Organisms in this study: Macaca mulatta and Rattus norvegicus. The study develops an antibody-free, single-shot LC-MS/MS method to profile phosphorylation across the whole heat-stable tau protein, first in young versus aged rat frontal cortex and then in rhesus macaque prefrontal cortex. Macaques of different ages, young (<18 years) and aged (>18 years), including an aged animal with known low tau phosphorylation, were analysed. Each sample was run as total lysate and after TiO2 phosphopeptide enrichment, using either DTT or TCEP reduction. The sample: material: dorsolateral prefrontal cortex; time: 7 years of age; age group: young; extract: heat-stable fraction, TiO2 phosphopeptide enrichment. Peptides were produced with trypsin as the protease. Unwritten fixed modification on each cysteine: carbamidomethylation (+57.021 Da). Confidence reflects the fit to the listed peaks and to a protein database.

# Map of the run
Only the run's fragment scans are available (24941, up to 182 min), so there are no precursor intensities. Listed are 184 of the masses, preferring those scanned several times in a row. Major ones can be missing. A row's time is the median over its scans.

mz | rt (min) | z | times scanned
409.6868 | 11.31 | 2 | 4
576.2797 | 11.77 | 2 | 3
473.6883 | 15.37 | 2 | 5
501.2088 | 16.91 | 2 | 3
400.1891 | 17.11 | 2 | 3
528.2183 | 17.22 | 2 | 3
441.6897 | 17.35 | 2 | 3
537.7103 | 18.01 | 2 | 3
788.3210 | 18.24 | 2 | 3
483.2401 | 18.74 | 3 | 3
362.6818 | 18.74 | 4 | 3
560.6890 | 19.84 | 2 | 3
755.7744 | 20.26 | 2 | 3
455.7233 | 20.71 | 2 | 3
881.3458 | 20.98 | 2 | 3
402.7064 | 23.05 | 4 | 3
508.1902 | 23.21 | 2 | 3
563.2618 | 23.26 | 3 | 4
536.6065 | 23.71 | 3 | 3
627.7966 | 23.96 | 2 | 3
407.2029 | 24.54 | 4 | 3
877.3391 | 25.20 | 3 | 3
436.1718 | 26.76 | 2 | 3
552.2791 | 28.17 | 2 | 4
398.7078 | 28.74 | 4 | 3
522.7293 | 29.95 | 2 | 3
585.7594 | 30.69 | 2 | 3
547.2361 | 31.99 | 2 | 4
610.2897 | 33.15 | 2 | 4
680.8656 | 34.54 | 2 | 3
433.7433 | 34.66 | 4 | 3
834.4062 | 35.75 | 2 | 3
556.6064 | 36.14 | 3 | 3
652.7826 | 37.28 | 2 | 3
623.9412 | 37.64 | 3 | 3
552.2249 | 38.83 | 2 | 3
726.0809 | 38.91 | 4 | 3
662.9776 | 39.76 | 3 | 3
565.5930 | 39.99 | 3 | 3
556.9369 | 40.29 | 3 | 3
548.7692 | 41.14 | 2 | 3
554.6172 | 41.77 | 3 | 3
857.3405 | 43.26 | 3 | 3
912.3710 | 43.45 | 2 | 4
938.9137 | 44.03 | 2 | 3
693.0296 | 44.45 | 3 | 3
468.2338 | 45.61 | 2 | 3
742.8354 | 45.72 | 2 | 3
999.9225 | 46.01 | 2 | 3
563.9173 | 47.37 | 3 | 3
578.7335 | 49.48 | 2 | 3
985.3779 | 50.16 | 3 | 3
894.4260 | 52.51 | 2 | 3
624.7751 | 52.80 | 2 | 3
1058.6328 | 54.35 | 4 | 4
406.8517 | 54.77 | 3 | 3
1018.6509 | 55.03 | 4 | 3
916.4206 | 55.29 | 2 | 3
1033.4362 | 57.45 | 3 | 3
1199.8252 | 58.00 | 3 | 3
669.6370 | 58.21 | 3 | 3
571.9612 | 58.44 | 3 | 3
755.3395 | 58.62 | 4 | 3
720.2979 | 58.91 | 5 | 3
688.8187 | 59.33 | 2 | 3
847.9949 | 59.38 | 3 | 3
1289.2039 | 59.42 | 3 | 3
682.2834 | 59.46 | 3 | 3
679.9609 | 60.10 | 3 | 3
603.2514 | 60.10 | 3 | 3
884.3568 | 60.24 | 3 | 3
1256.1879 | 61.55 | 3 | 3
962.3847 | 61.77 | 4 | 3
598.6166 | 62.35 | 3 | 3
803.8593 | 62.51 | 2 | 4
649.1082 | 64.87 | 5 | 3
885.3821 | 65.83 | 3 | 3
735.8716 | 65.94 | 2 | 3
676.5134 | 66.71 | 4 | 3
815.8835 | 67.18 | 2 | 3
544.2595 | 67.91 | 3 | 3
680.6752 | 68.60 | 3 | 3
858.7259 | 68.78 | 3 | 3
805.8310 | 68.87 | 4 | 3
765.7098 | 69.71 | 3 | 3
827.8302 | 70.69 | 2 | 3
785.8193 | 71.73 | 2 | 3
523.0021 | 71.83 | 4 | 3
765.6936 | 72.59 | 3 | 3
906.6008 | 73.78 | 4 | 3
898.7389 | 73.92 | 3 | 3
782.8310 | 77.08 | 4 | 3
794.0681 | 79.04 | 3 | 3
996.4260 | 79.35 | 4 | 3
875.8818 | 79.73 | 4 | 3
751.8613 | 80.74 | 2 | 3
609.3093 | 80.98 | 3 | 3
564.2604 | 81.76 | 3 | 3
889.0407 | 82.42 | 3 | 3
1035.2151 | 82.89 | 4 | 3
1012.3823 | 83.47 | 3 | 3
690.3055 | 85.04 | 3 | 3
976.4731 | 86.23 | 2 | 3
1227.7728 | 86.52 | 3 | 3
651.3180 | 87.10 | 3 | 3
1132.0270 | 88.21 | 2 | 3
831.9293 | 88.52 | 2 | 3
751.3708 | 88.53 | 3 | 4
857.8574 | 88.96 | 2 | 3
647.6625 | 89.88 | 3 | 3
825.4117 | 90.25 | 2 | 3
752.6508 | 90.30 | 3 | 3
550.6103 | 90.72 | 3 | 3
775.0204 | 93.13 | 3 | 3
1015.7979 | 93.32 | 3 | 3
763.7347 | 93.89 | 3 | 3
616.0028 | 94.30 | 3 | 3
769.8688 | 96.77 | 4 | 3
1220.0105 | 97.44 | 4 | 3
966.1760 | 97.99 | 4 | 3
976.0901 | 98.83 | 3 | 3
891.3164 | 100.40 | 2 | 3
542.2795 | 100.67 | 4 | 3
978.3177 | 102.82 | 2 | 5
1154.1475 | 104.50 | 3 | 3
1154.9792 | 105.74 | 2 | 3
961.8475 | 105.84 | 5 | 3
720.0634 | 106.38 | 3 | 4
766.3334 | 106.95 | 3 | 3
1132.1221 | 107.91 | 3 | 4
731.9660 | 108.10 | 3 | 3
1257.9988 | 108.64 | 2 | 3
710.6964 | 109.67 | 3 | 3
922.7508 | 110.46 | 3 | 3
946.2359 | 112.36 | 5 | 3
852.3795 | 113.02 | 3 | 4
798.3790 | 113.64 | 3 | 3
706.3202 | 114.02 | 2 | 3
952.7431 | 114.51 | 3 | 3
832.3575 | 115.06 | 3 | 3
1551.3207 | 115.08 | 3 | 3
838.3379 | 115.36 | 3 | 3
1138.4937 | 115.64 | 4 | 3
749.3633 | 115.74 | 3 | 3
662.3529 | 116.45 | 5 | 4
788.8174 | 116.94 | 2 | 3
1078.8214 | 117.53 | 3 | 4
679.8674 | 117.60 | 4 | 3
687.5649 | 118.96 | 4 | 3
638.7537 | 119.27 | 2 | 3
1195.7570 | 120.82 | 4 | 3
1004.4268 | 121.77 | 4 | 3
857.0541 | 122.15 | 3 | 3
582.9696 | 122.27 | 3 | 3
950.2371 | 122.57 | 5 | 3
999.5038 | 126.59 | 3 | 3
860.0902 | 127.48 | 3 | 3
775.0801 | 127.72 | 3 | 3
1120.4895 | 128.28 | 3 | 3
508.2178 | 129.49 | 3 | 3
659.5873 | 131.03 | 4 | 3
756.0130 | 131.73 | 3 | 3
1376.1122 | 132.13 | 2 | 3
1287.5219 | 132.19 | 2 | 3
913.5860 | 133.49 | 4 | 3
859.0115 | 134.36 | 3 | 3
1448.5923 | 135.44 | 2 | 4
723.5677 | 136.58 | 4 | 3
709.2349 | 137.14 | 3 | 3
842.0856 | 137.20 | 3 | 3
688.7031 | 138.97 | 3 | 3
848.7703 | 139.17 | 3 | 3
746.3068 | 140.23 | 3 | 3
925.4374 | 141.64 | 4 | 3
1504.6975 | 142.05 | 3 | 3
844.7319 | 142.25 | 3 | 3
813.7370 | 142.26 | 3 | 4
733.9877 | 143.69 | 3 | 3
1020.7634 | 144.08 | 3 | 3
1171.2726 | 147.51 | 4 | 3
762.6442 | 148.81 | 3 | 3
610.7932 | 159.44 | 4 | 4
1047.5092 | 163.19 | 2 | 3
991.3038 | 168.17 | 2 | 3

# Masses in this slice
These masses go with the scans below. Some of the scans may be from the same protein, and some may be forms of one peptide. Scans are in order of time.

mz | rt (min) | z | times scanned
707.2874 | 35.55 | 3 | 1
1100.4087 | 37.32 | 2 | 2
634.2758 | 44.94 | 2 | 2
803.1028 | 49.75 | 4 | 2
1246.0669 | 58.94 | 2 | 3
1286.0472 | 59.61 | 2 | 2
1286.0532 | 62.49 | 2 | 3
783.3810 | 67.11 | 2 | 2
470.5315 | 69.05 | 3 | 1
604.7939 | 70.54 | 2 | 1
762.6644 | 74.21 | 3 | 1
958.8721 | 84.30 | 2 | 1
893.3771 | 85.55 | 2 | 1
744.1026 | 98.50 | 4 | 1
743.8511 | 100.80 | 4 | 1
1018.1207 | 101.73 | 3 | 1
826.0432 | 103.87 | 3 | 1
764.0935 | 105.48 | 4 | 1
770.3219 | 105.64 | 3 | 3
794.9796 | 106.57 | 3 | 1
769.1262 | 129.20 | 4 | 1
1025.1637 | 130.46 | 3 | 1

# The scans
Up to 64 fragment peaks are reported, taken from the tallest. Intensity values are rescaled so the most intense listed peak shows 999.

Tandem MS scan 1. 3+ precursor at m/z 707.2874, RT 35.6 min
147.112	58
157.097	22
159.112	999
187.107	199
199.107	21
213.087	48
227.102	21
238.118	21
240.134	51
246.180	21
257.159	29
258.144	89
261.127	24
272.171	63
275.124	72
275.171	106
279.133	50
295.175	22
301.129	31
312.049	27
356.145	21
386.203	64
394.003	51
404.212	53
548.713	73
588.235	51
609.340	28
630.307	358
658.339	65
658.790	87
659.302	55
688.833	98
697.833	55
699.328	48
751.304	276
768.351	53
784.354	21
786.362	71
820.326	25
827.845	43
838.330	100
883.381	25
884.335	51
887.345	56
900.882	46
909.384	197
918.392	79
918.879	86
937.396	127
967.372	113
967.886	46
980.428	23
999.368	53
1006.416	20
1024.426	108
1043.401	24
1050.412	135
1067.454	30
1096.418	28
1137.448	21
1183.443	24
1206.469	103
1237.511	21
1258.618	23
Peptide call: SVYSDRGGDSPDSS(+79.97)PEEQK - 90%; or SVYSDRGGDSPDS(+79.97)SPEEQK - 10%
Protein: Ankyrin 2 (ANK2, F7H4E8)
Ion assignments for the leading candidate: 159.112 [a2], 630.307 [y5], 187.107 [b2], 937.396 [b9], 967.372 [y17++], 1024.426 [b10], 275.171 [y2], 258.144 [y2-NH3], 918.392 [y17-H3PO4++], 548.713 [y9++], 786.362 [y7-H3PO4], 386.203 [y3-H2O], 147.112 [y1], 404.212 [y3], 999.368 [y8], 884.335 [y7], 213.087 [internal-PD], 699.328 [y6-H3PO4], 257.159 [y2-H2O], 1096.418 [y9], 1183.443 [y10], 199.107 [internal-PE-CO], 227.102 [internal-PE], 356.145 [internal-PEE], 1006.416 [b10-H2O]

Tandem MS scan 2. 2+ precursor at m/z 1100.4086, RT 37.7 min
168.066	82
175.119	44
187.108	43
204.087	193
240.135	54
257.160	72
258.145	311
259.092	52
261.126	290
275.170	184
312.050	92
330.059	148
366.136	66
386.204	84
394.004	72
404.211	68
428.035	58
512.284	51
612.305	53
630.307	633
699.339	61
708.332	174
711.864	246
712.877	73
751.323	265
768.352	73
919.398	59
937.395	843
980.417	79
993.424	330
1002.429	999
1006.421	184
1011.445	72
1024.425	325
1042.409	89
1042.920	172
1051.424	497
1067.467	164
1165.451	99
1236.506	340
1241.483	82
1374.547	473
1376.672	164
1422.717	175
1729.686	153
Compared with scan 1, the neutral mass is about 79.96 Da heavier. Recurring here: that scan's b2, b9, b10, y2, y3 and y5.
Peptide call: SVYSDRGGDSPDS(+79.97)S(+79.97)PEEQK - 98%
Protein: Ankyrin 2 (ANK2, F7H4E8)
Ion assignments: 937.395 [b9], 630.307 [y5], 1051.424 [prec-H3PO4++], 1236.506 [b12], 1024.425 [b10], 258.145 [y2-NH3], 1006.421 [b10-H2O], 275.170 [y2], 708.332 [b6], 1165.451 [y10-H3PO4], 386.204 [y3-H2O], 257.160 [y2-H2O], 404.211 [y3], 919.398 [b9-H2O], 259.092 [internal-EE], 187.108 [b2]

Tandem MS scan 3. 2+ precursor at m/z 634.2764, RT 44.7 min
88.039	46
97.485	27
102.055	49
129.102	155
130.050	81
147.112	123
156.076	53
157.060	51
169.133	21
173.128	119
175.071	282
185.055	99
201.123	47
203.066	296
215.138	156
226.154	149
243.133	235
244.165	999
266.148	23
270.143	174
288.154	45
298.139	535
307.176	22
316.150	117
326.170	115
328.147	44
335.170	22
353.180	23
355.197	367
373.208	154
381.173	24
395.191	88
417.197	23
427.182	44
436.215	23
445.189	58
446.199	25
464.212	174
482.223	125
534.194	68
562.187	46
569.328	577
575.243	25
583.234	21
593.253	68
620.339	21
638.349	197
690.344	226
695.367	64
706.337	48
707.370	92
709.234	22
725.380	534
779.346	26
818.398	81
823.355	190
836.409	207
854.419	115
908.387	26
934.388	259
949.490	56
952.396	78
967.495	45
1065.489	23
Peptide call: DSLESS(+79.97)PVEPK - 95%
Protein: Ankyrin 2 (ANK2, F7H4E8)
Ion assignments: 244.165 [y2], 569.328 [y5], 298.139 [b3-H2O], 725.380 [y7-H3PO4], 355.197 [y3-H2O], 203.066 [b2], 175.071 [a2], 934.388 [y8-H2O], 243.133 [internal-LE], 638.349 [y6-H3PO4], 823.355 [y7], 215.138 [internal-LE-CO], 129.102 [y1-H2O], 373.208 [y3], 226.154 [y2-H2O], 147.112 [y1], 173.128 [internal-SL-CO], 316.150 [b3], 854.419 [y8-H3PO4], 326.170 [internal-PVE], 185.055 [b2-H2O], 952.396 [y8], 445.189 [b4], 102.055 [imm. E], 201.123 [internal-SL], 88.039 [a1], 288.154 [a3], 967.495 [y9-H3PO4], 427.182 [b4-H2O], 1065.489 [y9], 417.197 [a4]

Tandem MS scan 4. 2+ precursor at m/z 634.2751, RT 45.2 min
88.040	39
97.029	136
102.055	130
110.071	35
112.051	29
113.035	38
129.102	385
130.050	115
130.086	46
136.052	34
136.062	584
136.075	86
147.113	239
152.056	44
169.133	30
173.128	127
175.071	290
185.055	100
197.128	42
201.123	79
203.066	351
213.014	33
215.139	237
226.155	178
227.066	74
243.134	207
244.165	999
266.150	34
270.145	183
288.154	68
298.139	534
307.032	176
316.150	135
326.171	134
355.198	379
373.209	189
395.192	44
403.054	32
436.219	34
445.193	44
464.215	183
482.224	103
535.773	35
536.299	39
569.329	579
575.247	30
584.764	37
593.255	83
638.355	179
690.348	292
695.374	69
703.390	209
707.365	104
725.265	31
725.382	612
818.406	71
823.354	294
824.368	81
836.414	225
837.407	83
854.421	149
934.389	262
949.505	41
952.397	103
The same precursor as scan 3. Shared peaks include scan 3's b3, b4, y1, y2, y3, y5, y7 and y8.
Peptide call: DSLESS(+79.97)PVEPK - 95%
Protein: Ankyrin 2 (ANK2, F7H4E8)
Ion assignments: 244.165 [y2], 725.382 [y7-H3PO4], 569.329 [y5], 298.139 [b3-H2O], 129.102 [y1-H2O], 355.198 [y3-H2O], 203.066 [b2], 823.354 [y7], 175.071 [a2], 934.389 [y8-H2O], 147.113 [y1], 215.139 [internal-LE-CO], 243.134 [internal-LE], 373.209 [y3], 638.355 [y6-H3PO4], 226.155 [y2-H2O], 854.421 [y8-H3PO4], 316.150 [b3], 326.171 [internal-PVE], 102.055 [imm. E], 173.128 [internal-SL-CO], 952.397 [y8], 185.055 [b2-H2O], 201.123 [internal-SL], 288.154 [a3], 130.086 [y1-NH3], 445.193 [b4], 197.128 [internal-PV], 88.040 [a1], 169.133 [internal-PV-CO]

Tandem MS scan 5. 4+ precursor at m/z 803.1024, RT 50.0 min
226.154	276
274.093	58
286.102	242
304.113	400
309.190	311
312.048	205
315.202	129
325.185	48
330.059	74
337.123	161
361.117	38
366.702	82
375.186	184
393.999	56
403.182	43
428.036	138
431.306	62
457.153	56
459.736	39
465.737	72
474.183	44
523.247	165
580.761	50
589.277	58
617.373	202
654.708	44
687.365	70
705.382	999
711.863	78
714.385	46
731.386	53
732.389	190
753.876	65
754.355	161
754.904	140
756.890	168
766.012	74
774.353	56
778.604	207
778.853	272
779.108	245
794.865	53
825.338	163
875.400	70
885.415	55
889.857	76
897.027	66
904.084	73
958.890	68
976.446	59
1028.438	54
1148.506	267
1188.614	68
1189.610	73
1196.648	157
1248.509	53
Peptide call: TSDVSTPKPAVIHECAEEDDS(+79.97)EN(+0.98)GEKKR - 90%
Protein: Ankyrin 2 (ANK2, F7H4E8)
Ion assignments: 304.113 [b3], 309.190 [y5++], 778.853 [prec-H3PO4++++ iso1], 1148.506 [y20-H3PO4++], 779.108 [prec-H3PO4++++ iso2], 286.102 [b3-H2O], 778.604 [prec-H3PO4++++], 617.373 [y5], 732.389 [y6], 375.186 [a4], 523.247 [y9-H3PO4++], 825.338 [y14-H3PO4++], 1196.648 [b12], 366.702 [y6++], 889.857 [y15-H3PO4++], 465.737 [y8-H3PO4++], 431.306 [y3], 976.446 [b18++], 1028.438 [y8], 580.761 [y10-H3PO4++], 714.385 [y6-H2O], 403.182 [b4], 361.117 [internal-ECA]

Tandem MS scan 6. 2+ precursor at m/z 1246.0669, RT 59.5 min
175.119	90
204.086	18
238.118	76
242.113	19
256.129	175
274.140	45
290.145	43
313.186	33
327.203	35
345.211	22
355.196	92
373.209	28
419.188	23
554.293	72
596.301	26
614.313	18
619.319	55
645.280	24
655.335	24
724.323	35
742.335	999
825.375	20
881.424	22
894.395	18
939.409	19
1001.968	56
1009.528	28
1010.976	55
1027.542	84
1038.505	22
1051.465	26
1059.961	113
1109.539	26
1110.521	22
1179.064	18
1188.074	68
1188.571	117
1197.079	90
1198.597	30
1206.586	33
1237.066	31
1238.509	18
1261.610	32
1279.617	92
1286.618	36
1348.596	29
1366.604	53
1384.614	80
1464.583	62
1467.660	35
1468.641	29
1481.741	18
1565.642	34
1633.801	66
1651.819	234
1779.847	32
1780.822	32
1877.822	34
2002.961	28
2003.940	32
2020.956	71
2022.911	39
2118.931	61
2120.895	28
Peptide call: ATTVPGSPSKTPEEVST(+79.97)PPEEDR - 95%
Protein: Ankyrin 2 (ANK2, F7H4E8)
Ion assignments: 742.335 [y6], 1651.819 [b17-H3PO4], 256.129 [b3-H2O], 1059.961 [y19++], 355.196 [b4-H2O], 175.119 [y1], 1197.079 [prec-H3PO4++], 1027.542 [b11], 554.293 [b12-NH3++], 2020.956 [y19-H3PO4], 1464.583 [y12], 2118.931 [y19], 1010.976 [y19-H3PO4++], 1366.604 [y12-H3PO4], 274.140 [b3], 290.145 [y2], 327.203 [internal-KTP], 724.323 [y6-H2O], 1467.660 [y13-H3PO4], 1565.642 [y13], 1877.822 [y16], 313.186 [internal-PSK], 1779.847 [y16-H3PO4], 1237.066 [prec-H2O++], 373.209 [b4], 1009.528 [b11-H2O], 596.301 [b7-H2O], 1051.465 [y19-NH3++], 645.280 [y5], 419.188 [y3], 345.211 [a4], 825.375 [y7-H3PO4], 939.409 [y16++], 242.113 [internal-PGS], 1238.509 [y10], 1481.741 [b15], 614.313 [b7]

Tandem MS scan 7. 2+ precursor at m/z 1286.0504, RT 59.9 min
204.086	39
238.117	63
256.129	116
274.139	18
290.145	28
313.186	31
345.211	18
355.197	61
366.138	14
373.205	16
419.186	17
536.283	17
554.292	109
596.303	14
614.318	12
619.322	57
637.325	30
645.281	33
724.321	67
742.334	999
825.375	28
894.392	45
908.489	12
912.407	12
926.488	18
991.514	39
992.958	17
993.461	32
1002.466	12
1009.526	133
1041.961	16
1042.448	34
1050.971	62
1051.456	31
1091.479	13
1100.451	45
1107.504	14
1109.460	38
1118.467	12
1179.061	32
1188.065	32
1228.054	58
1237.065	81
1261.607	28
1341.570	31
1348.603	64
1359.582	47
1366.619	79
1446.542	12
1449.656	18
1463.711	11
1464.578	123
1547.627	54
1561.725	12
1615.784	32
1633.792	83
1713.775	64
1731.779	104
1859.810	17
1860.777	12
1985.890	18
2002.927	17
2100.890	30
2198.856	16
Compared with scan 6, the neutral mass is about 79.97 Da heavier. Recurring here: that scan's b3, b4, b7, y2, y3, y5, y6 and y12. Shifted by that mass: scan 6's b11 to 1107.504, b15 to 1561.725, y19 to 2198.856.
Peptide call: ATTVPGSPSKT(+79.97)PEEVST(+79.97)PPEEDR - 95%
Protein: Ankyrin 2 (ANK2, F7H4E8)
Ion assignments: 742.334 [y6], 1009.526 [b11-H3PO4], 1464.578 [y12], 256.129 [b3-H2O], 554.292 [internal-PGSPSK], 1731.779 [b17-H3PO4], 1237.065 [prec-H3PO4++], 1366.619 [y12-H3PO4], 724.321 [y6-H2O], 1050.971 [y19-H3PO4++], 355.197 [b4-H2O], 1547.627 [y13-H3PO4], 1109.460 [y9], 645.281 [y5], 313.186 [internal-PSK], 2100.890 [y19-H3PO4], 290.145 [y2], 825.375 [y7-H3PO4], 345.211 [a4], 926.488 [b10], 274.139 [b3], 1859.810 [y16-H3PO4], 419.186 [y3], 373.205 [b4], 2198.856 [y19], 1107.504 [b11], 596.303 [b7-H2O], 908.489 [b10-H2O], 1561.725 [b15], 614.318 [b7], 912.407 [y8-H3PO4], 1463.711 [b15-H3PO4]

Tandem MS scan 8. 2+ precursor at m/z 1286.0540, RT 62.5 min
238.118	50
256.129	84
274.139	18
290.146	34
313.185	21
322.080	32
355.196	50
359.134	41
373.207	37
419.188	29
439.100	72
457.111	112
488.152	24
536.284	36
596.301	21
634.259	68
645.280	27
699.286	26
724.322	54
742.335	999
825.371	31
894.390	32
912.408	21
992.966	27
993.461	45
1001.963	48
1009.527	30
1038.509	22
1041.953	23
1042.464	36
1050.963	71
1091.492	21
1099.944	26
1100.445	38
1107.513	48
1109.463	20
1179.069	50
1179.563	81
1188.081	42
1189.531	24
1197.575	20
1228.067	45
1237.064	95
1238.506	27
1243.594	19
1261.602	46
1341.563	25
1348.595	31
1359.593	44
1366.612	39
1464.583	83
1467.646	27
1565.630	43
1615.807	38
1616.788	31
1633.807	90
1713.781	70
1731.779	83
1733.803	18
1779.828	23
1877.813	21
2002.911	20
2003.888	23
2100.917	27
The same precursor as scan 7, but 3 min later. A modification may sit on another residue here, which would move the fragments between the two sites. The peaks in common include scan 7's b3, b4, b11, y2, y3, y5, y6 and y12.
Peptide call: ATTVPGS(+79.97)PSKTPEEVST(+79.97)PPEEDR - 95%
Protein: Ankyrin 2 (ANK2, F7H4E8)
Ion assignments: 742.335 [y6], 1237.064 [prec-H3PO4++], 256.129 [b3-H2O], 1464.583 [y12], 1731.779 [b17-H3PO4], 1050.963 [y19-H3PO4++], 634.259 [internal-PGS(+79.97)PSK], 724.322 [y6-H2O], 355.196 [b4-H2O], 1107.513 [b11], 1565.630 [y13], 1366.612 [y12-H3PO4], 1100.445 [y19++ iso1], 373.207 [b4], 290.146 [y2], 322.080 [internal-PGS(+79.97)], 825.371 [y7-H3PO4], 1009.527 [b11-H3PO4], 419.188 [y3], 645.280 [y5], 2100.917 [y19-H3PO4], 1467.646 [y13-H3PO4], 1099.944 [y19++], 1779.828 [y16-H3PO4], 596.301 [b7-H3PO4], 912.408 [y8-H3PO4], 313.185 [internal-PSK], 1877.813 [y16], 274.139 [b3]

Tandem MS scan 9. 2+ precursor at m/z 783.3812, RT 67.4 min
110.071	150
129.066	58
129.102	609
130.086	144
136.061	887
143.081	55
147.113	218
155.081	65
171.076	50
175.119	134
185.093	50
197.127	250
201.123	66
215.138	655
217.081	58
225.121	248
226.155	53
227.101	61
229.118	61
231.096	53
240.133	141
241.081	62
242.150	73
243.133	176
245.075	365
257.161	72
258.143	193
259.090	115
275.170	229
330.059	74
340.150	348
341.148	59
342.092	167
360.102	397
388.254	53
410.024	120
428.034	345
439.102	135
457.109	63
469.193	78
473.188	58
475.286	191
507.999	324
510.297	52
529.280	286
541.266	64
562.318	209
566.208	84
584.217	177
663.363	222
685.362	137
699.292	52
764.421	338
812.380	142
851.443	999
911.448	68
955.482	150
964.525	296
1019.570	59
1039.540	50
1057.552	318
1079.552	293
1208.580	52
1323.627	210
Peptide call: ELDEDISTTSSIQK - 99%
Protein: Ankyrin 2 (ANK2, F7H4E8)
Ion assignments: 851.443 [y8], 215.138 [a2], 129.102 [y1-H2O], 360.102 [internal-DED], 245.075 [internal-DE], 340.150 [b3-H2O], 764.421 [y7], 964.525 [y9], 1079.552 [y10], 225.121 [b2-H2O], 275.170 [y2], 663.363 [y6], 147.113 [y1], 1323.627 [y12], 562.318 [y5], 258.143 [y2-NH3], 475.286 [y4], 584.217 [b5-H2O], 243.133 [b2], 342.092 [internal-DED-H2O], 130.086 [y1-NH3], 469.193 [b4-H2O], 242.150 [internal-IQ], 257.161 [y2-H2O], 201.123 [internal-IS], 229.118 [internal-LD], 217.081 [internal-DE-CO], 473.188 [internal-LDED], 388.254 [y3]

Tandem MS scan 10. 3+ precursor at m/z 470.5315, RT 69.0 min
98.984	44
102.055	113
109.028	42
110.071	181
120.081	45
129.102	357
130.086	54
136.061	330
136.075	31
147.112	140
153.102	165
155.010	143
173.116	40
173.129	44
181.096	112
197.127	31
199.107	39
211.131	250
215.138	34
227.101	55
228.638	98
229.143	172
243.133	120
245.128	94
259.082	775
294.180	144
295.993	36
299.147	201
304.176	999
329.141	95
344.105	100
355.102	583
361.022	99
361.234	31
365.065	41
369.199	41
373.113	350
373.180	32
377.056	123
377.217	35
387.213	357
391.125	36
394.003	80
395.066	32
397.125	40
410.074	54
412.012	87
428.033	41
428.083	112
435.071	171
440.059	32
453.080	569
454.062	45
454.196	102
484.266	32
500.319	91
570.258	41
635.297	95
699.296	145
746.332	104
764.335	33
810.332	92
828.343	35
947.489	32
Peptide call: RFT(+79.97)PEEEM(+15.99)FK - 99%
Protein: Ankyrin 2 (ANK2, F7H4E8)
Ion assignments: 304.176 [b2], 129.102 [y1-H2O], 387.213 [b3-H3PO4], 699.296 [y5], 294.180 [y2], 147.112 [y1], 102.055 [imm. E], 454.196 [y7-H2O++], 635.297 [y5-CH4SO], 810.332 [y6-H2O], 130.086 [y1-NH3], 120.081 [imm. F], 570.258 [y4], 828.343 [y6], 377.217 [y3-CH4SO], 484.266 [b4-H3PO4]

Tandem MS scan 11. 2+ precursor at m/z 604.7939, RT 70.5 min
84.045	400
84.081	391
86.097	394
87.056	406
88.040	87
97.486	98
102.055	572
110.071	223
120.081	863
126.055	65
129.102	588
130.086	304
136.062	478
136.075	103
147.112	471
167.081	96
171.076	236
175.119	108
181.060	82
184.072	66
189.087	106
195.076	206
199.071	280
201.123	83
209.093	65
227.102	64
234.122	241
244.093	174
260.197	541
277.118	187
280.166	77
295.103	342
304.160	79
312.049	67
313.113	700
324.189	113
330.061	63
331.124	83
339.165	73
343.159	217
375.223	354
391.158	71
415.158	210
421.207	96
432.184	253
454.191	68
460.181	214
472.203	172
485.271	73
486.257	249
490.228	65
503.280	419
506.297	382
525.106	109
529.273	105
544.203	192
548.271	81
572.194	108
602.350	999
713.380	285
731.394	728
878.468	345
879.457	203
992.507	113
Peptide call: ESNFEVQDIK - 99%
Protein: Ankyrin 2 (ANK2, F7H4E8)
Ion assignments: 602.350 [y5], 120.081 [imm. F], 731.394 [y6], 313.113 [b3-H2O], 129.102 [y1-H2O], 102.055 [a1], 260.197 [y2], 147.112 [y1], 503.280 [y4], 87.056 [imm. N], 84.045 [imm. E-H2O], 86.097 [imm. L/I], 84.081 [imm. K-NH3], 375.223 [y3], 878.468 [y7], 130.086 [y1-NH3], 713.380 [y6-H2O], 199.071 [b2-H2O], 486.257 [y4-NH3], 343.159 [internal-VQD], 460.181 [b4-H2O], 277.118 [internal-FE], 244.093 [internal-QD], 472.203 [internal-EVQD], 992.507 [y8], 189.087 [a2], 88.040 [imm. D], 331.124 [b3], 485.271 [y4-H2O], 391.158 [internal-NFE], 490.228 [internal-NFEV]

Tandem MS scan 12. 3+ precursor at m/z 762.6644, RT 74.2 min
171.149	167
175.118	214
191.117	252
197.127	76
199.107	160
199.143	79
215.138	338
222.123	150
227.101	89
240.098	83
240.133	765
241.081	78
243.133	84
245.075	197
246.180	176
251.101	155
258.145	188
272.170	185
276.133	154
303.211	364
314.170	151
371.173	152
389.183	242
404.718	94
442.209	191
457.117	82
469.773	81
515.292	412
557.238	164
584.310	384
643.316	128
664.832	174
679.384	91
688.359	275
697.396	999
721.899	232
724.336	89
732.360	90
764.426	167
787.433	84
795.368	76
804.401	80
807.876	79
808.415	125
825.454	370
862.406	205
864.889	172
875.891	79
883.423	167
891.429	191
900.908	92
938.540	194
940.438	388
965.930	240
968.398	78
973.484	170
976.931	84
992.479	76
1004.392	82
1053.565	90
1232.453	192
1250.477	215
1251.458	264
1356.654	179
Peptide call: EKMADEQGDMDLQIS(+79.97)PDRK - 99%
Protein: Ankyrin 2 (ANK2, F7H4E8)
Ion assignments: 697.396 [y6-H3PO4], 240.133 [b2-H2O], 515.292 [y4], 584.310 [y5-H3PO4], 825.454 [y7-H3PO4], 303.211 [y2], 389.183 [b3], 965.930 [y17-H3PO4++], 1250.477 [b11], 245.075 [internal-DE], 938.540 [y8-H3PO4], 1232.453 [b11-H2O], 442.209 [b4-H2O], 258.145 [b2], 1356.654 [y12-H3PO4], 864.889 [y15-H3PO4++], 557.238 [b5-H2O], 371.173 [b3-H2O], 1053.565 [y9-H3PO4], 1004.392 [b9], 469.773 [y8-H3PO4++], 795.368 [y6]

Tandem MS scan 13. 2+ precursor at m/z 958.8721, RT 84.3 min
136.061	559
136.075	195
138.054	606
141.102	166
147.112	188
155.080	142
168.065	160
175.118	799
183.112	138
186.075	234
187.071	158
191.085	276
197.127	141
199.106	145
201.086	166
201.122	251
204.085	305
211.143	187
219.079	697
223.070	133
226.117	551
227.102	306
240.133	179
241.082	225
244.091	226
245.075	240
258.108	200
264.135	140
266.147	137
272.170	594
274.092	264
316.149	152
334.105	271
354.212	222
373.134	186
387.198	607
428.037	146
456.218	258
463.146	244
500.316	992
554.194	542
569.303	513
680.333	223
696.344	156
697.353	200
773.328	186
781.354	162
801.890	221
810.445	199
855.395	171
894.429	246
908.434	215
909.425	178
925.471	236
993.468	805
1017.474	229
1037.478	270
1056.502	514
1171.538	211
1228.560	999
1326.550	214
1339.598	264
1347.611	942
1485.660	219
Peptide call: M(+15.99)ADEQGDMDLQIS(+79.97)PDR - 99%
Protein: Ankyrin 2 (ANK2, F7H4E8)
Ion assignments: 1228.560 [y11-H3PO4], 175.118 [y1], 219.079 [b2], 387.198 [y3], 554.194 [y4], 1056.502 [y9-H3PO4], 569.303 [y5-H3PO4], 191.085 [a2], 334.105 [b3], 456.218 [y4-H3PO4], 463.146 [b4], 925.471 [y8-H3PO4], 1485.660 [y13-H3PO4], 1171.538 [y10-H3PO4], 697.353 [y6-H3PO4], 810.445 [y7-H3PO4], 373.134 [internal-DEQ], 155.080 [b2-CH4SO]

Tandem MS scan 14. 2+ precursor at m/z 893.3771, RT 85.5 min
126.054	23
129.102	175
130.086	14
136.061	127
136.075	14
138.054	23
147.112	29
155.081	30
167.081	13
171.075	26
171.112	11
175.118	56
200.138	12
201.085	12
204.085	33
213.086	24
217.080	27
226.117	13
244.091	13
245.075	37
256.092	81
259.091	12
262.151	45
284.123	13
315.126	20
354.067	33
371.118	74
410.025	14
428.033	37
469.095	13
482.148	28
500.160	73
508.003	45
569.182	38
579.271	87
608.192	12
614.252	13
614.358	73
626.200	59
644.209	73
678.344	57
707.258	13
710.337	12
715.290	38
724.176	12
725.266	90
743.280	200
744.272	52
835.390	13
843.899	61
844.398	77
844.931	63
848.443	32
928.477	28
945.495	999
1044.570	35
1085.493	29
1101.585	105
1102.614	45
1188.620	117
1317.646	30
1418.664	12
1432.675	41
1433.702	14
Peptide call: S(+79.97)GEDESGVPGLVTSESR - 99%
Protein: Ankyrin 2 (ANK2, F7H4E8)
Ion assignments: 945.495 [y9], 743.280 [b8-H3PO4], 1188.620 [y12], 1101.585 [y11], 579.271 [y5], 256.092 [b3-H3PO4], 844.398 [prec-H3PO4++], 371.118 [b4-H3PO4], 500.160 [b5-H3PO4], 644.209 [b7-H3PO4], 678.344 [y6], 175.118 [y1], 262.151 [y2], 1432.675 [y14], 245.075 [internal-ED], 1044.570 [y10], 354.067 [b3], 848.443 [y8], 1317.646 [y13], 155.081 [internal-PG], 928.477 [y9-NH3], 217.080 [internal-ES], 469.095 [b4], 724.176 [b7-H2O], 171.112 [internal-GL]

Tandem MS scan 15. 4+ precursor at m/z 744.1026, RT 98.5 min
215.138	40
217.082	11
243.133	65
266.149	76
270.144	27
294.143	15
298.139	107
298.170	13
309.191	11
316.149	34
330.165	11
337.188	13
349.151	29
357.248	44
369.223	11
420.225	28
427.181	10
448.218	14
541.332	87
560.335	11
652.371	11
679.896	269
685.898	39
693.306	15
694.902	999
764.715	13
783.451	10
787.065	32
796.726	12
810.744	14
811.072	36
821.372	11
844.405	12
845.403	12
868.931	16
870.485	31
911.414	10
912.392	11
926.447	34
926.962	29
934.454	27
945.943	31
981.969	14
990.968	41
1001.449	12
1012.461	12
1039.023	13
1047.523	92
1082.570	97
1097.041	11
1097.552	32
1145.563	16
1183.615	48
Peptide call: DSLEAS(+79.97)PVLEDNSSHKTPDSLEPSPLK via the M+1 peak - 90%; or DS(+79.97)LEASPVLEDNSSHKTPDSLEPSPLK via the M+1 peak - 10%
Protein: Ankyrin 2 (ANK2, F7H4E8)
Ion assignments for the leading candidate: 298.139 [b3-H2O], 1082.570 [y10], 1047.523 [y19++], 541.332 [y5], 1183.615 [y11], 357.248 [y3], 990.968 [y18++], 926.447 [y17++], 316.149 [b3], 1097.552 [y20++ iso1], 870.485 [y8], 868.931 [y16++], 1145.563 [y21++], 981.969 [y18-H2O++], 1039.023 [y19-NH3++], 330.165 [internal-SLE], 1097.041 [y20++], 652.371 [y6-H2O], 783.451 [y7], 427.181 [b4-H2O]

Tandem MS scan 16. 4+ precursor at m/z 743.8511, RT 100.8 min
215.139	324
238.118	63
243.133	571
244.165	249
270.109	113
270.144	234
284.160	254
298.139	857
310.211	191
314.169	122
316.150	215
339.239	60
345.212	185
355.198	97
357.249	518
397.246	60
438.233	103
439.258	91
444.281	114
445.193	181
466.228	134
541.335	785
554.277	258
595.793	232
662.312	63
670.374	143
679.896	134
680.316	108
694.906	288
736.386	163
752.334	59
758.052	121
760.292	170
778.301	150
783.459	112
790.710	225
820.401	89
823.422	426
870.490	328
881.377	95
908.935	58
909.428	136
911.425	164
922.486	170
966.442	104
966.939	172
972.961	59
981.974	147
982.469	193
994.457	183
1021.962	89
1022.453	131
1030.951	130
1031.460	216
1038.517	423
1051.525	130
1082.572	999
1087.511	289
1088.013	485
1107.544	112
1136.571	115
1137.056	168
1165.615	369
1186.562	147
Peptide call: DSLEASPVLEDNSSHKT(+79.97)PDSLEPSPLK - 70%; or DSLEASPVLEDNSS(+79.97)HKTPDSLEPSPLK - 15%; or DSLEASPVLEDNS(+79.97)SHKTPDSLEPSPLK - 15%
Protein: Ankyrin 2 (ANK2, F7H4E8)
Ion assignments for the leading candidate: 1082.572 [y10], 298.139 [b3-H2O], 541.335 [y5], 243.133 [internal-LE], 357.249 [y3], 1088.013 [y19++ iso1], 1038.517 [y19-H3PO4++], 1165.615 [y11-H3PO4], 870.490 [y8], 215.139 [internal-LE-CO], 1087.511 [y19++], 284.160 [internal-SPV], 790.710 [y21+++], 1031.460 [y18++ iso1], 316.150 [b3], 982.469 [y18-H3PO4++ iso1], 310.211 [internal-PVL], 445.193 [b4], 966.939 [y17++ iso1], 981.974 [y18-H3PO4++], 670.374 [y6], 1022.453 [y18-NH3++], 1030.951 [y18++], 314.169 [internal-LEA], 1136.571 [y21-H3PO4++], 444.281 [y4], 783.459 [y7], 966.442 [y17++], 355.198 [internal-ASPV], 439.258 [internal-PVLE], 1021.962 [y18-H2O++], 397.246 [internal-SPVL], 339.239 [y3-H2O], 908.935 [y16++]

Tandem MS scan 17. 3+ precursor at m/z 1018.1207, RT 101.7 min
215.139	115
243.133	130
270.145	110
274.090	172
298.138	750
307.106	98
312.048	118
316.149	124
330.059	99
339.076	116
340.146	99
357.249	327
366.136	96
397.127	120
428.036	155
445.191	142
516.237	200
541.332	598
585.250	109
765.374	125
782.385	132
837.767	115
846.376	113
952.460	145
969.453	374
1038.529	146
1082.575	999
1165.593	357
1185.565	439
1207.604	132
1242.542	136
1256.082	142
Peptide call: DSLEAS(+79.97)PVLEDNSSHKT(+79.97)PDSLEPSPLK - 75%; or DSLEAS(+79.97)PVLEDNSS(+79.97)HKTPDSLEPSPLK - 5%
Protein: Ankyrin 2 (ANK2, F7H4E8), if the peptide is right
Ion assignments for the leading candidate: 1082.575 [y10], 298.138 [b3-H2O], 541.332 [y5], 1185.565 [y21++], 1165.593 [y11-H3PO4], 357.249 [y3], 516.237 [b5], 1038.529 [y19-H3PO4++], 445.191 [b4], 243.133 [internal-LE], 316.149 [b3], 215.139 [internal-LE-CO], 585.250 [b6-H3PO4]

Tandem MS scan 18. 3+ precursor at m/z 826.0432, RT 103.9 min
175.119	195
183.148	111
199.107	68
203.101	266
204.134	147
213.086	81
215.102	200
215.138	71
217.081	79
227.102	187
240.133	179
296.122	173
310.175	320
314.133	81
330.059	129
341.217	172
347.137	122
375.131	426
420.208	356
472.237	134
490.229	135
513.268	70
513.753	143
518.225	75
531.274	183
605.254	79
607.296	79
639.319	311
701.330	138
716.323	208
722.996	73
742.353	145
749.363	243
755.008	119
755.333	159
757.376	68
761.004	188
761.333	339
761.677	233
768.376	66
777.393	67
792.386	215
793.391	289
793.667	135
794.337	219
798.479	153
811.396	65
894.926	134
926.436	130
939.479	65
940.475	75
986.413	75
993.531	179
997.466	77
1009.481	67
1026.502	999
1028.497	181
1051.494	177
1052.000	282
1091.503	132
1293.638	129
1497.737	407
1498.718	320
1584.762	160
Peptide call: VDCPSEGFSPSSSLPHCLVSEGK - 90%
Protein: Ankyrin 2 (ANK2, F7H4E8)
Ion assignments: 1026.502 [y9], 375.131 [b3], 1497.737 [y14], 420.208 [y4], 1052.000 [y20++ iso1], 749.363 [y14++], 792.386 [y7], 215.102 [b2], 1051.494 [y20++], 296.122 [internal-PSE-H2O], 1584.762 [y15], 204.134 [y2], 513.753 [y9++], 701.330 [y20+++], 472.237 [internal-PSSSL], 894.926 [y17++], 347.137 [a3], 314.133 [internal-PSE], 605.254 [internal-PSEGFS], 607.296 [internal-PHCLV], 518.225 [internal-PSEGF], 1009.481 [y9-NH3]

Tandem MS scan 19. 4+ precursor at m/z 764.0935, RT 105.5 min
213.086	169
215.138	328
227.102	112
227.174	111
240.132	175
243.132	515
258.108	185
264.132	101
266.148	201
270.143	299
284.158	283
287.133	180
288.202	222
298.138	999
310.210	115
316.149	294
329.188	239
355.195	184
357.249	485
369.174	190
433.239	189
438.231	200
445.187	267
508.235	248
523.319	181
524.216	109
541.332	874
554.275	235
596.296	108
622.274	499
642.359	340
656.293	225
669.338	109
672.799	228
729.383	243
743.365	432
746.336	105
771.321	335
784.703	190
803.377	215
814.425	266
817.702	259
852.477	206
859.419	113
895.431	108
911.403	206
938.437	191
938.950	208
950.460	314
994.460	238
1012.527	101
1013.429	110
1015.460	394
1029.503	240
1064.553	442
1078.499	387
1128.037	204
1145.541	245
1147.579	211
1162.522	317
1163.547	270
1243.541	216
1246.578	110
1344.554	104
Peptide call: DSLEASPVLEDNSSHKT(+79.97)PDS(+79.97)LEPSPLK via the M+1 peak - 40%; or DSLEASPVLEDNS(+79.97)SHKTPDS(+79.97)LEPSPLK via the M+1 peak - 20%; or DSLEASPVLEDNSS(+79.97)HKTPDS(+79.97)LEPSPLK via the M+1 peak - 15%; or DSLEAS(+79.97)PVLEDNSSHKTPDS(+79.97)LEPSPLK via the M+1 peak - 10%
Protein: Ankyrin 2 (ANK2, F7H4E8)
Ion assignments for the leading candidate: 298.138 [b3-H2O], 541.332 [y5], 357.249 [y3], 1064.553 [y10-H3PO4], 1078.499 [y19-H3PO4++], 1162.522 [y10], 950.460 [y8], 316.149 [b3], 284.158 [internal-SPV], 445.187 [b4], 852.477 [y8-H3PO4], 1128.037 [y20-H3PO4++], 266.148 [internal-SPV-H2O], 355.195 [internal-ASPV], 523.319 [y5-H2O], 310.210 [internal-PVL]

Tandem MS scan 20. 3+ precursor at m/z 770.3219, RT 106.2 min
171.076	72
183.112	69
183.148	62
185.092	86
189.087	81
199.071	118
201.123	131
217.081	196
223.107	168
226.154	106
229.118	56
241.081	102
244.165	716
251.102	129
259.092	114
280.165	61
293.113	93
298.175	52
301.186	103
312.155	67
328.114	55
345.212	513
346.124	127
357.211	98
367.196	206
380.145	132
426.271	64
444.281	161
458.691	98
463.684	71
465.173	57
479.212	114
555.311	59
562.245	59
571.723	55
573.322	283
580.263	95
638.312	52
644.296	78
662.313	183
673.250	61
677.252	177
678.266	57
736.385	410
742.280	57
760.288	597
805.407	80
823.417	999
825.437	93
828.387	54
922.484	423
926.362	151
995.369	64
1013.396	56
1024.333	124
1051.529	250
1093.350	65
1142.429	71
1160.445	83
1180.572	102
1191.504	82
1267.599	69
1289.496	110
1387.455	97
Peptide call: SPLS(+79.97)PDT(+79.97)PSSEEVSYEVTPK - 90%
Protein: Ankyrin 2 (ANK2, F7H4E8)
Ion assignments: 823.417 [y7], 244.165 [y2], 760.288 [b7-H3PO4], 345.212 [y3], 922.484 [y8], 736.385 [y6], 573.322 [y5], 1051.529 [y9], 367.196 [b4-H3PO4], 217.081 [internal-SE], 677.252 [b6], 223.107 [internal-SY-CO], 444.281 [y4], 380.145 [internal-SYE], 201.123 [internal-VT], 251.102 [internal-SY], 346.124 [internal-SEE], 1024.333 [b9-H2O], 199.071 [internal-SE-H2O], 479.212 [internal-EVSY], 259.092 [internal-EE], 1289.496 [b12-H3PO4], 226.154 [y2-H2O], 241.081 [internal-EE-H2O], 1180.572 [y10], 1387.455 [b12], 293.113 [internal-YE], 185.092 [b2], 1160.445 [b11-H3PO4], 189.087 [internal-SE-CO], 805.407 [y7-H2O], 183.112 [internal-VT-H2O], 1267.599 [y11], 426.271 [y4-H2O], 280.165 [b3-H2O], 555.311 [y5-H2O], 465.173 [b4], 229.118 [internal-EV], 328.114 [internal-SEE-H2O], 298.175 [b3]

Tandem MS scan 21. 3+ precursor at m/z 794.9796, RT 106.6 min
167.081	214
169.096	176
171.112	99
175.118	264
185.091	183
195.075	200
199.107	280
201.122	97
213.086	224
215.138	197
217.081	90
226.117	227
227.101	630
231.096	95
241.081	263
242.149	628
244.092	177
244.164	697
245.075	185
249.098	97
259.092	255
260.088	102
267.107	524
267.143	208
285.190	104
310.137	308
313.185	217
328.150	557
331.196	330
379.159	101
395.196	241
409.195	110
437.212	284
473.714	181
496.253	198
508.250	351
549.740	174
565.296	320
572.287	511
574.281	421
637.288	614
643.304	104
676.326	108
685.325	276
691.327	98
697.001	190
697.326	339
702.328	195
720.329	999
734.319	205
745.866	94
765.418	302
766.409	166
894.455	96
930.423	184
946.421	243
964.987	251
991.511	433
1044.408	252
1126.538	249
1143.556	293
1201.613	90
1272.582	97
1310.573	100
Peptide call: HEGLAET(+79.97)PET(+79.97)S(+79.97)PESLSFSPK - 99%
Protein: Ankyrin 2 (ANK2, F7H4E8)
Ion assignments: 720.329 [b7-H3PO4], 244.164 [y2], 242.149 [internal-GLA], 637.288 [b6], 267.107 [b2], 991.511 [y9], 508.250 [b5], 331.196 [y3], 565.296 [y5], 765.418 [y7], 437.212 [b4], 1044.408 [b9], 946.421 [b9-H3PO4], 313.185 [y3-H2O], 734.319 [y13-H3PO4++], 496.253 [y9++], 473.714 [b9-H3PO4++], 409.195 [b8-H3PO4++], 249.098 [b2-H2O], 894.455 [y8]

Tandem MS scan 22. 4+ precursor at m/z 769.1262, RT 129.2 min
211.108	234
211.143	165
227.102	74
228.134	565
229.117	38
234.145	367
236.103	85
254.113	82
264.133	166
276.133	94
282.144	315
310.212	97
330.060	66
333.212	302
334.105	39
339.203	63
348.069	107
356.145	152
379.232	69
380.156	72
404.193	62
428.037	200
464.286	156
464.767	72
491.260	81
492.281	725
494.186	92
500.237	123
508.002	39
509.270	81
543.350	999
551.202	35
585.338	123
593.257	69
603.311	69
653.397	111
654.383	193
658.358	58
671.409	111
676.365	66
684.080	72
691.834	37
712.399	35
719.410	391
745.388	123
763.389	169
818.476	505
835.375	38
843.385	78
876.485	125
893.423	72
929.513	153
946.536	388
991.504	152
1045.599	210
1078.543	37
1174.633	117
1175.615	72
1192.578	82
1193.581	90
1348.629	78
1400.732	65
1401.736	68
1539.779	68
Peptide call: VQPPSPLPSSIDSNSS(+79.97)PEEVQFQPIVSK - 35%; or VQPPSPLPSS(+79.97)IDSNSSPEEVQFQPIVSK - 15%; or VQPPSPLPSSIDSNS(+79.97)SPEEVQFQPIVSK - 15%; or VQPPSPLPSSIDS(+79.97)NSSPEEVQFQPIVSK - 10%
Protein: Ankyrin 2 (ANK2, F7H4E8), if the peptide is right
Ion assignments for the leading candidate: 543.350 [y5], 492.281 [internal-PPSPL], 228.134 [b2], 818.476 [y7], 719.410 [b7], 946.536 [y8], 234.145 [y2], 282.144 [internal-PPS], 333.212 [y3], 211.108 [b2-NH3], 1045.599 [y9], 654.383 [y6-NH3], 264.133 [internal-PPS-H2O], 211.143 [internal-PL], 929.513 [y8-NH3], 356.145 [internal-PEE], 500.237 [internal-PSSID], 1174.633 [y10], 671.409 [y6], 653.397 [y6-H2O], 310.212 [internal-PIV], 276.133 [internal-QF], 491.260 [b5-H2O], 509.270 [b5], 227.102 [internal-PE], 464.767 [y8-H2O++], 1401.736 [y12 iso1], 1400.732 [y12], 339.203 [internal-QPI], 404.193 [internal-QFQ], 229.117 [internal-ID]

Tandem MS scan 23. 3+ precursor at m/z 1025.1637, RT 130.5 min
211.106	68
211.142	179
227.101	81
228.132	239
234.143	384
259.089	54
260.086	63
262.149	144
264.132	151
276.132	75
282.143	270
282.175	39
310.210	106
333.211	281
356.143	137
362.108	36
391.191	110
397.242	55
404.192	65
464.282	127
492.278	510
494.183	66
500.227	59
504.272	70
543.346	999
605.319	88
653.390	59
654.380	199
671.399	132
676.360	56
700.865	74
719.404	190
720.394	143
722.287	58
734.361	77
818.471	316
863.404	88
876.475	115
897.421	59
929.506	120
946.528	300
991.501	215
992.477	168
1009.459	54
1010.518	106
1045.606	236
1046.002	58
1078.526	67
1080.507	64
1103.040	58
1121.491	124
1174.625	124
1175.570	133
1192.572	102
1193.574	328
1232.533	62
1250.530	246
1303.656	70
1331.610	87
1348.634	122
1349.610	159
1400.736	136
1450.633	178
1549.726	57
Peptide call: VQPPSPLPSSIDSNSS(+79.97)PEEVQFQPIVSK - 40%; or VQPPSPLPS(+79.97)SIDSNSSPEEVQFQPIVSK - 15%; or VQPPSPLPSS(+79.97)IDSNSSPEEVQFQPIVSK - 10%; or VQPPSPLPSSIDS(+79.97)NSSPEEVQFQPIVSK - 10%
Protein: Ankyrin 2 (ANK2, F7H4E8), if the peptide is right
Ion assignments for the leading candidate: 543.346 [y5], 492.278 [internal-PPSPL], 234.143 [y2], 818.471 [y7], 946.528 [y8], 333.211 [y3], 282.143 [internal-PPS], 228.132 [b2], 1045.606 [y9], 654.380 [y6-NH3], 719.404 [b7], 211.142 [internal-PL], 264.132 [internal-PPS-H2O], 356.143 [internal-PEE], 1400.736 [y12], 671.399 [y6], 1174.625 [y10], 929.506 [y8-NH3], 310.210 [internal-PIV], 227.101 [internal-PE], 276.132 [internal-QF], 700.865 [y12++], 211.106 [b2-NH3], 404.192 [internal-QFQ], 1080.507 [y20-H3PO4++], 653.390 [y6-H2O], 1549.726 [y13-H2O], 397.242 [internal-PIVS], 259.089 [internal-EE]

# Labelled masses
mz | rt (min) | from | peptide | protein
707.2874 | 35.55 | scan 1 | SVYSDRGGDSPDSS(+79.97)PEEQK (site uncertain) | ANK2
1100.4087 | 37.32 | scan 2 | SVYSDRGGDSPDS(+79.97)S(+79.97)PEEQK | ANK2
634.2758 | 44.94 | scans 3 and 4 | DSLESS(+79.97)PVEPK | ANK2
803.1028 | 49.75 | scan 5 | TSDVSTPKPAVIHECAEEDDS(+79.97)EN(+0.98)GEKKR | ANK2
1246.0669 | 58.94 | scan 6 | ATTVPGSPSKTPEEVST(+79.97)PPEEDR | ANK2
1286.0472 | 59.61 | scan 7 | ATTVPGSPSKT(+79.97)PEEVST(+79.97)PPEEDR | ANK2
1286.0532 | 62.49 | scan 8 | ATTVPGS(+79.97)PSKTPEEVST(+79.97)PPEEDR | ANK2
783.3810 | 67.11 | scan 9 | ELDEDISTTSSIQK | ANK2
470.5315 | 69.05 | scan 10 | RFT(+79.97)PEEEM(+15.99)FK | ANK2
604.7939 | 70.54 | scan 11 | ESNFEVQDIK | ANK2
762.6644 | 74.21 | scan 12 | EKMADEQGDMDLQIS(+79.97)PDRK | ANK2
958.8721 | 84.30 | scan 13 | M(+15.99)ADEQGDMDLQIS(+79.97)PDR | ANK2
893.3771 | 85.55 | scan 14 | S(+79.97)GEDESGVPGLVTSESR | ANK2
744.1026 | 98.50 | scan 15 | DSLEAS(+79.97)PVLEDNSSHKTPDSLEPSPLK via the M+1 peak (site uncertain) | ANK2
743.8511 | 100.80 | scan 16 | DSLEASPVLEDNSSHKT(+79.97)PDSLEPSPLK (site uncertain) | ANK2
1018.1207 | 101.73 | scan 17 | DSLEAS(+79.97)PVLEDNSSHKT(+79.97)PDSLEPSPLK (uncertain) | ANK2, if the peptide is right
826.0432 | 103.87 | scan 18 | VDCPSEGFSPSSSLPHCLVSEGK | ANK2
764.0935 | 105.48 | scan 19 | DSLEASPVLEDNSSHKT(+79.97)PDS(+79.97)LEPSPLK via the M+1 peak (site uncertain) | ANK2
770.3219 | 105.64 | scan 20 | SPLS(+79.97)PDT(+79.97)PSSEEVSYEVTPK | ANK2
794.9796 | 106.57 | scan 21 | HEGLAET(+79.97)PET(+79.97)S(+79.97)PESLSFSPK | ANK2
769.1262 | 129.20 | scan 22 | VQPPSPLPSSIDSNSS(+79.97)PEEVQFQPIVSK (only a guess) | ANK2, if the peptide is right
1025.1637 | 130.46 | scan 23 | VQPPSPLPSSIDSNSS(+79.97)PEEVQFQPIVSK (only a guess) | ANK2, if the peptide is right

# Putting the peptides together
- Scans 1, 2, 3, 4, 5, 6, 7, 8, 9, 10, 11, 12, 13, 14, 15, 16, 18, 19, 20 and 21: 14 peptides of Ankyrin 2 (ANK2, F7H4E8). These scans cover residues 2109-2127, 2229-2248, 2431-2457, 2463-2473, 2530-2586, 2638-2654, 2833-2869, 2981-2990, 3260-3278 and 3783-3805 of its 4045 residues. Scans 17, 22 and 23 may belong here too.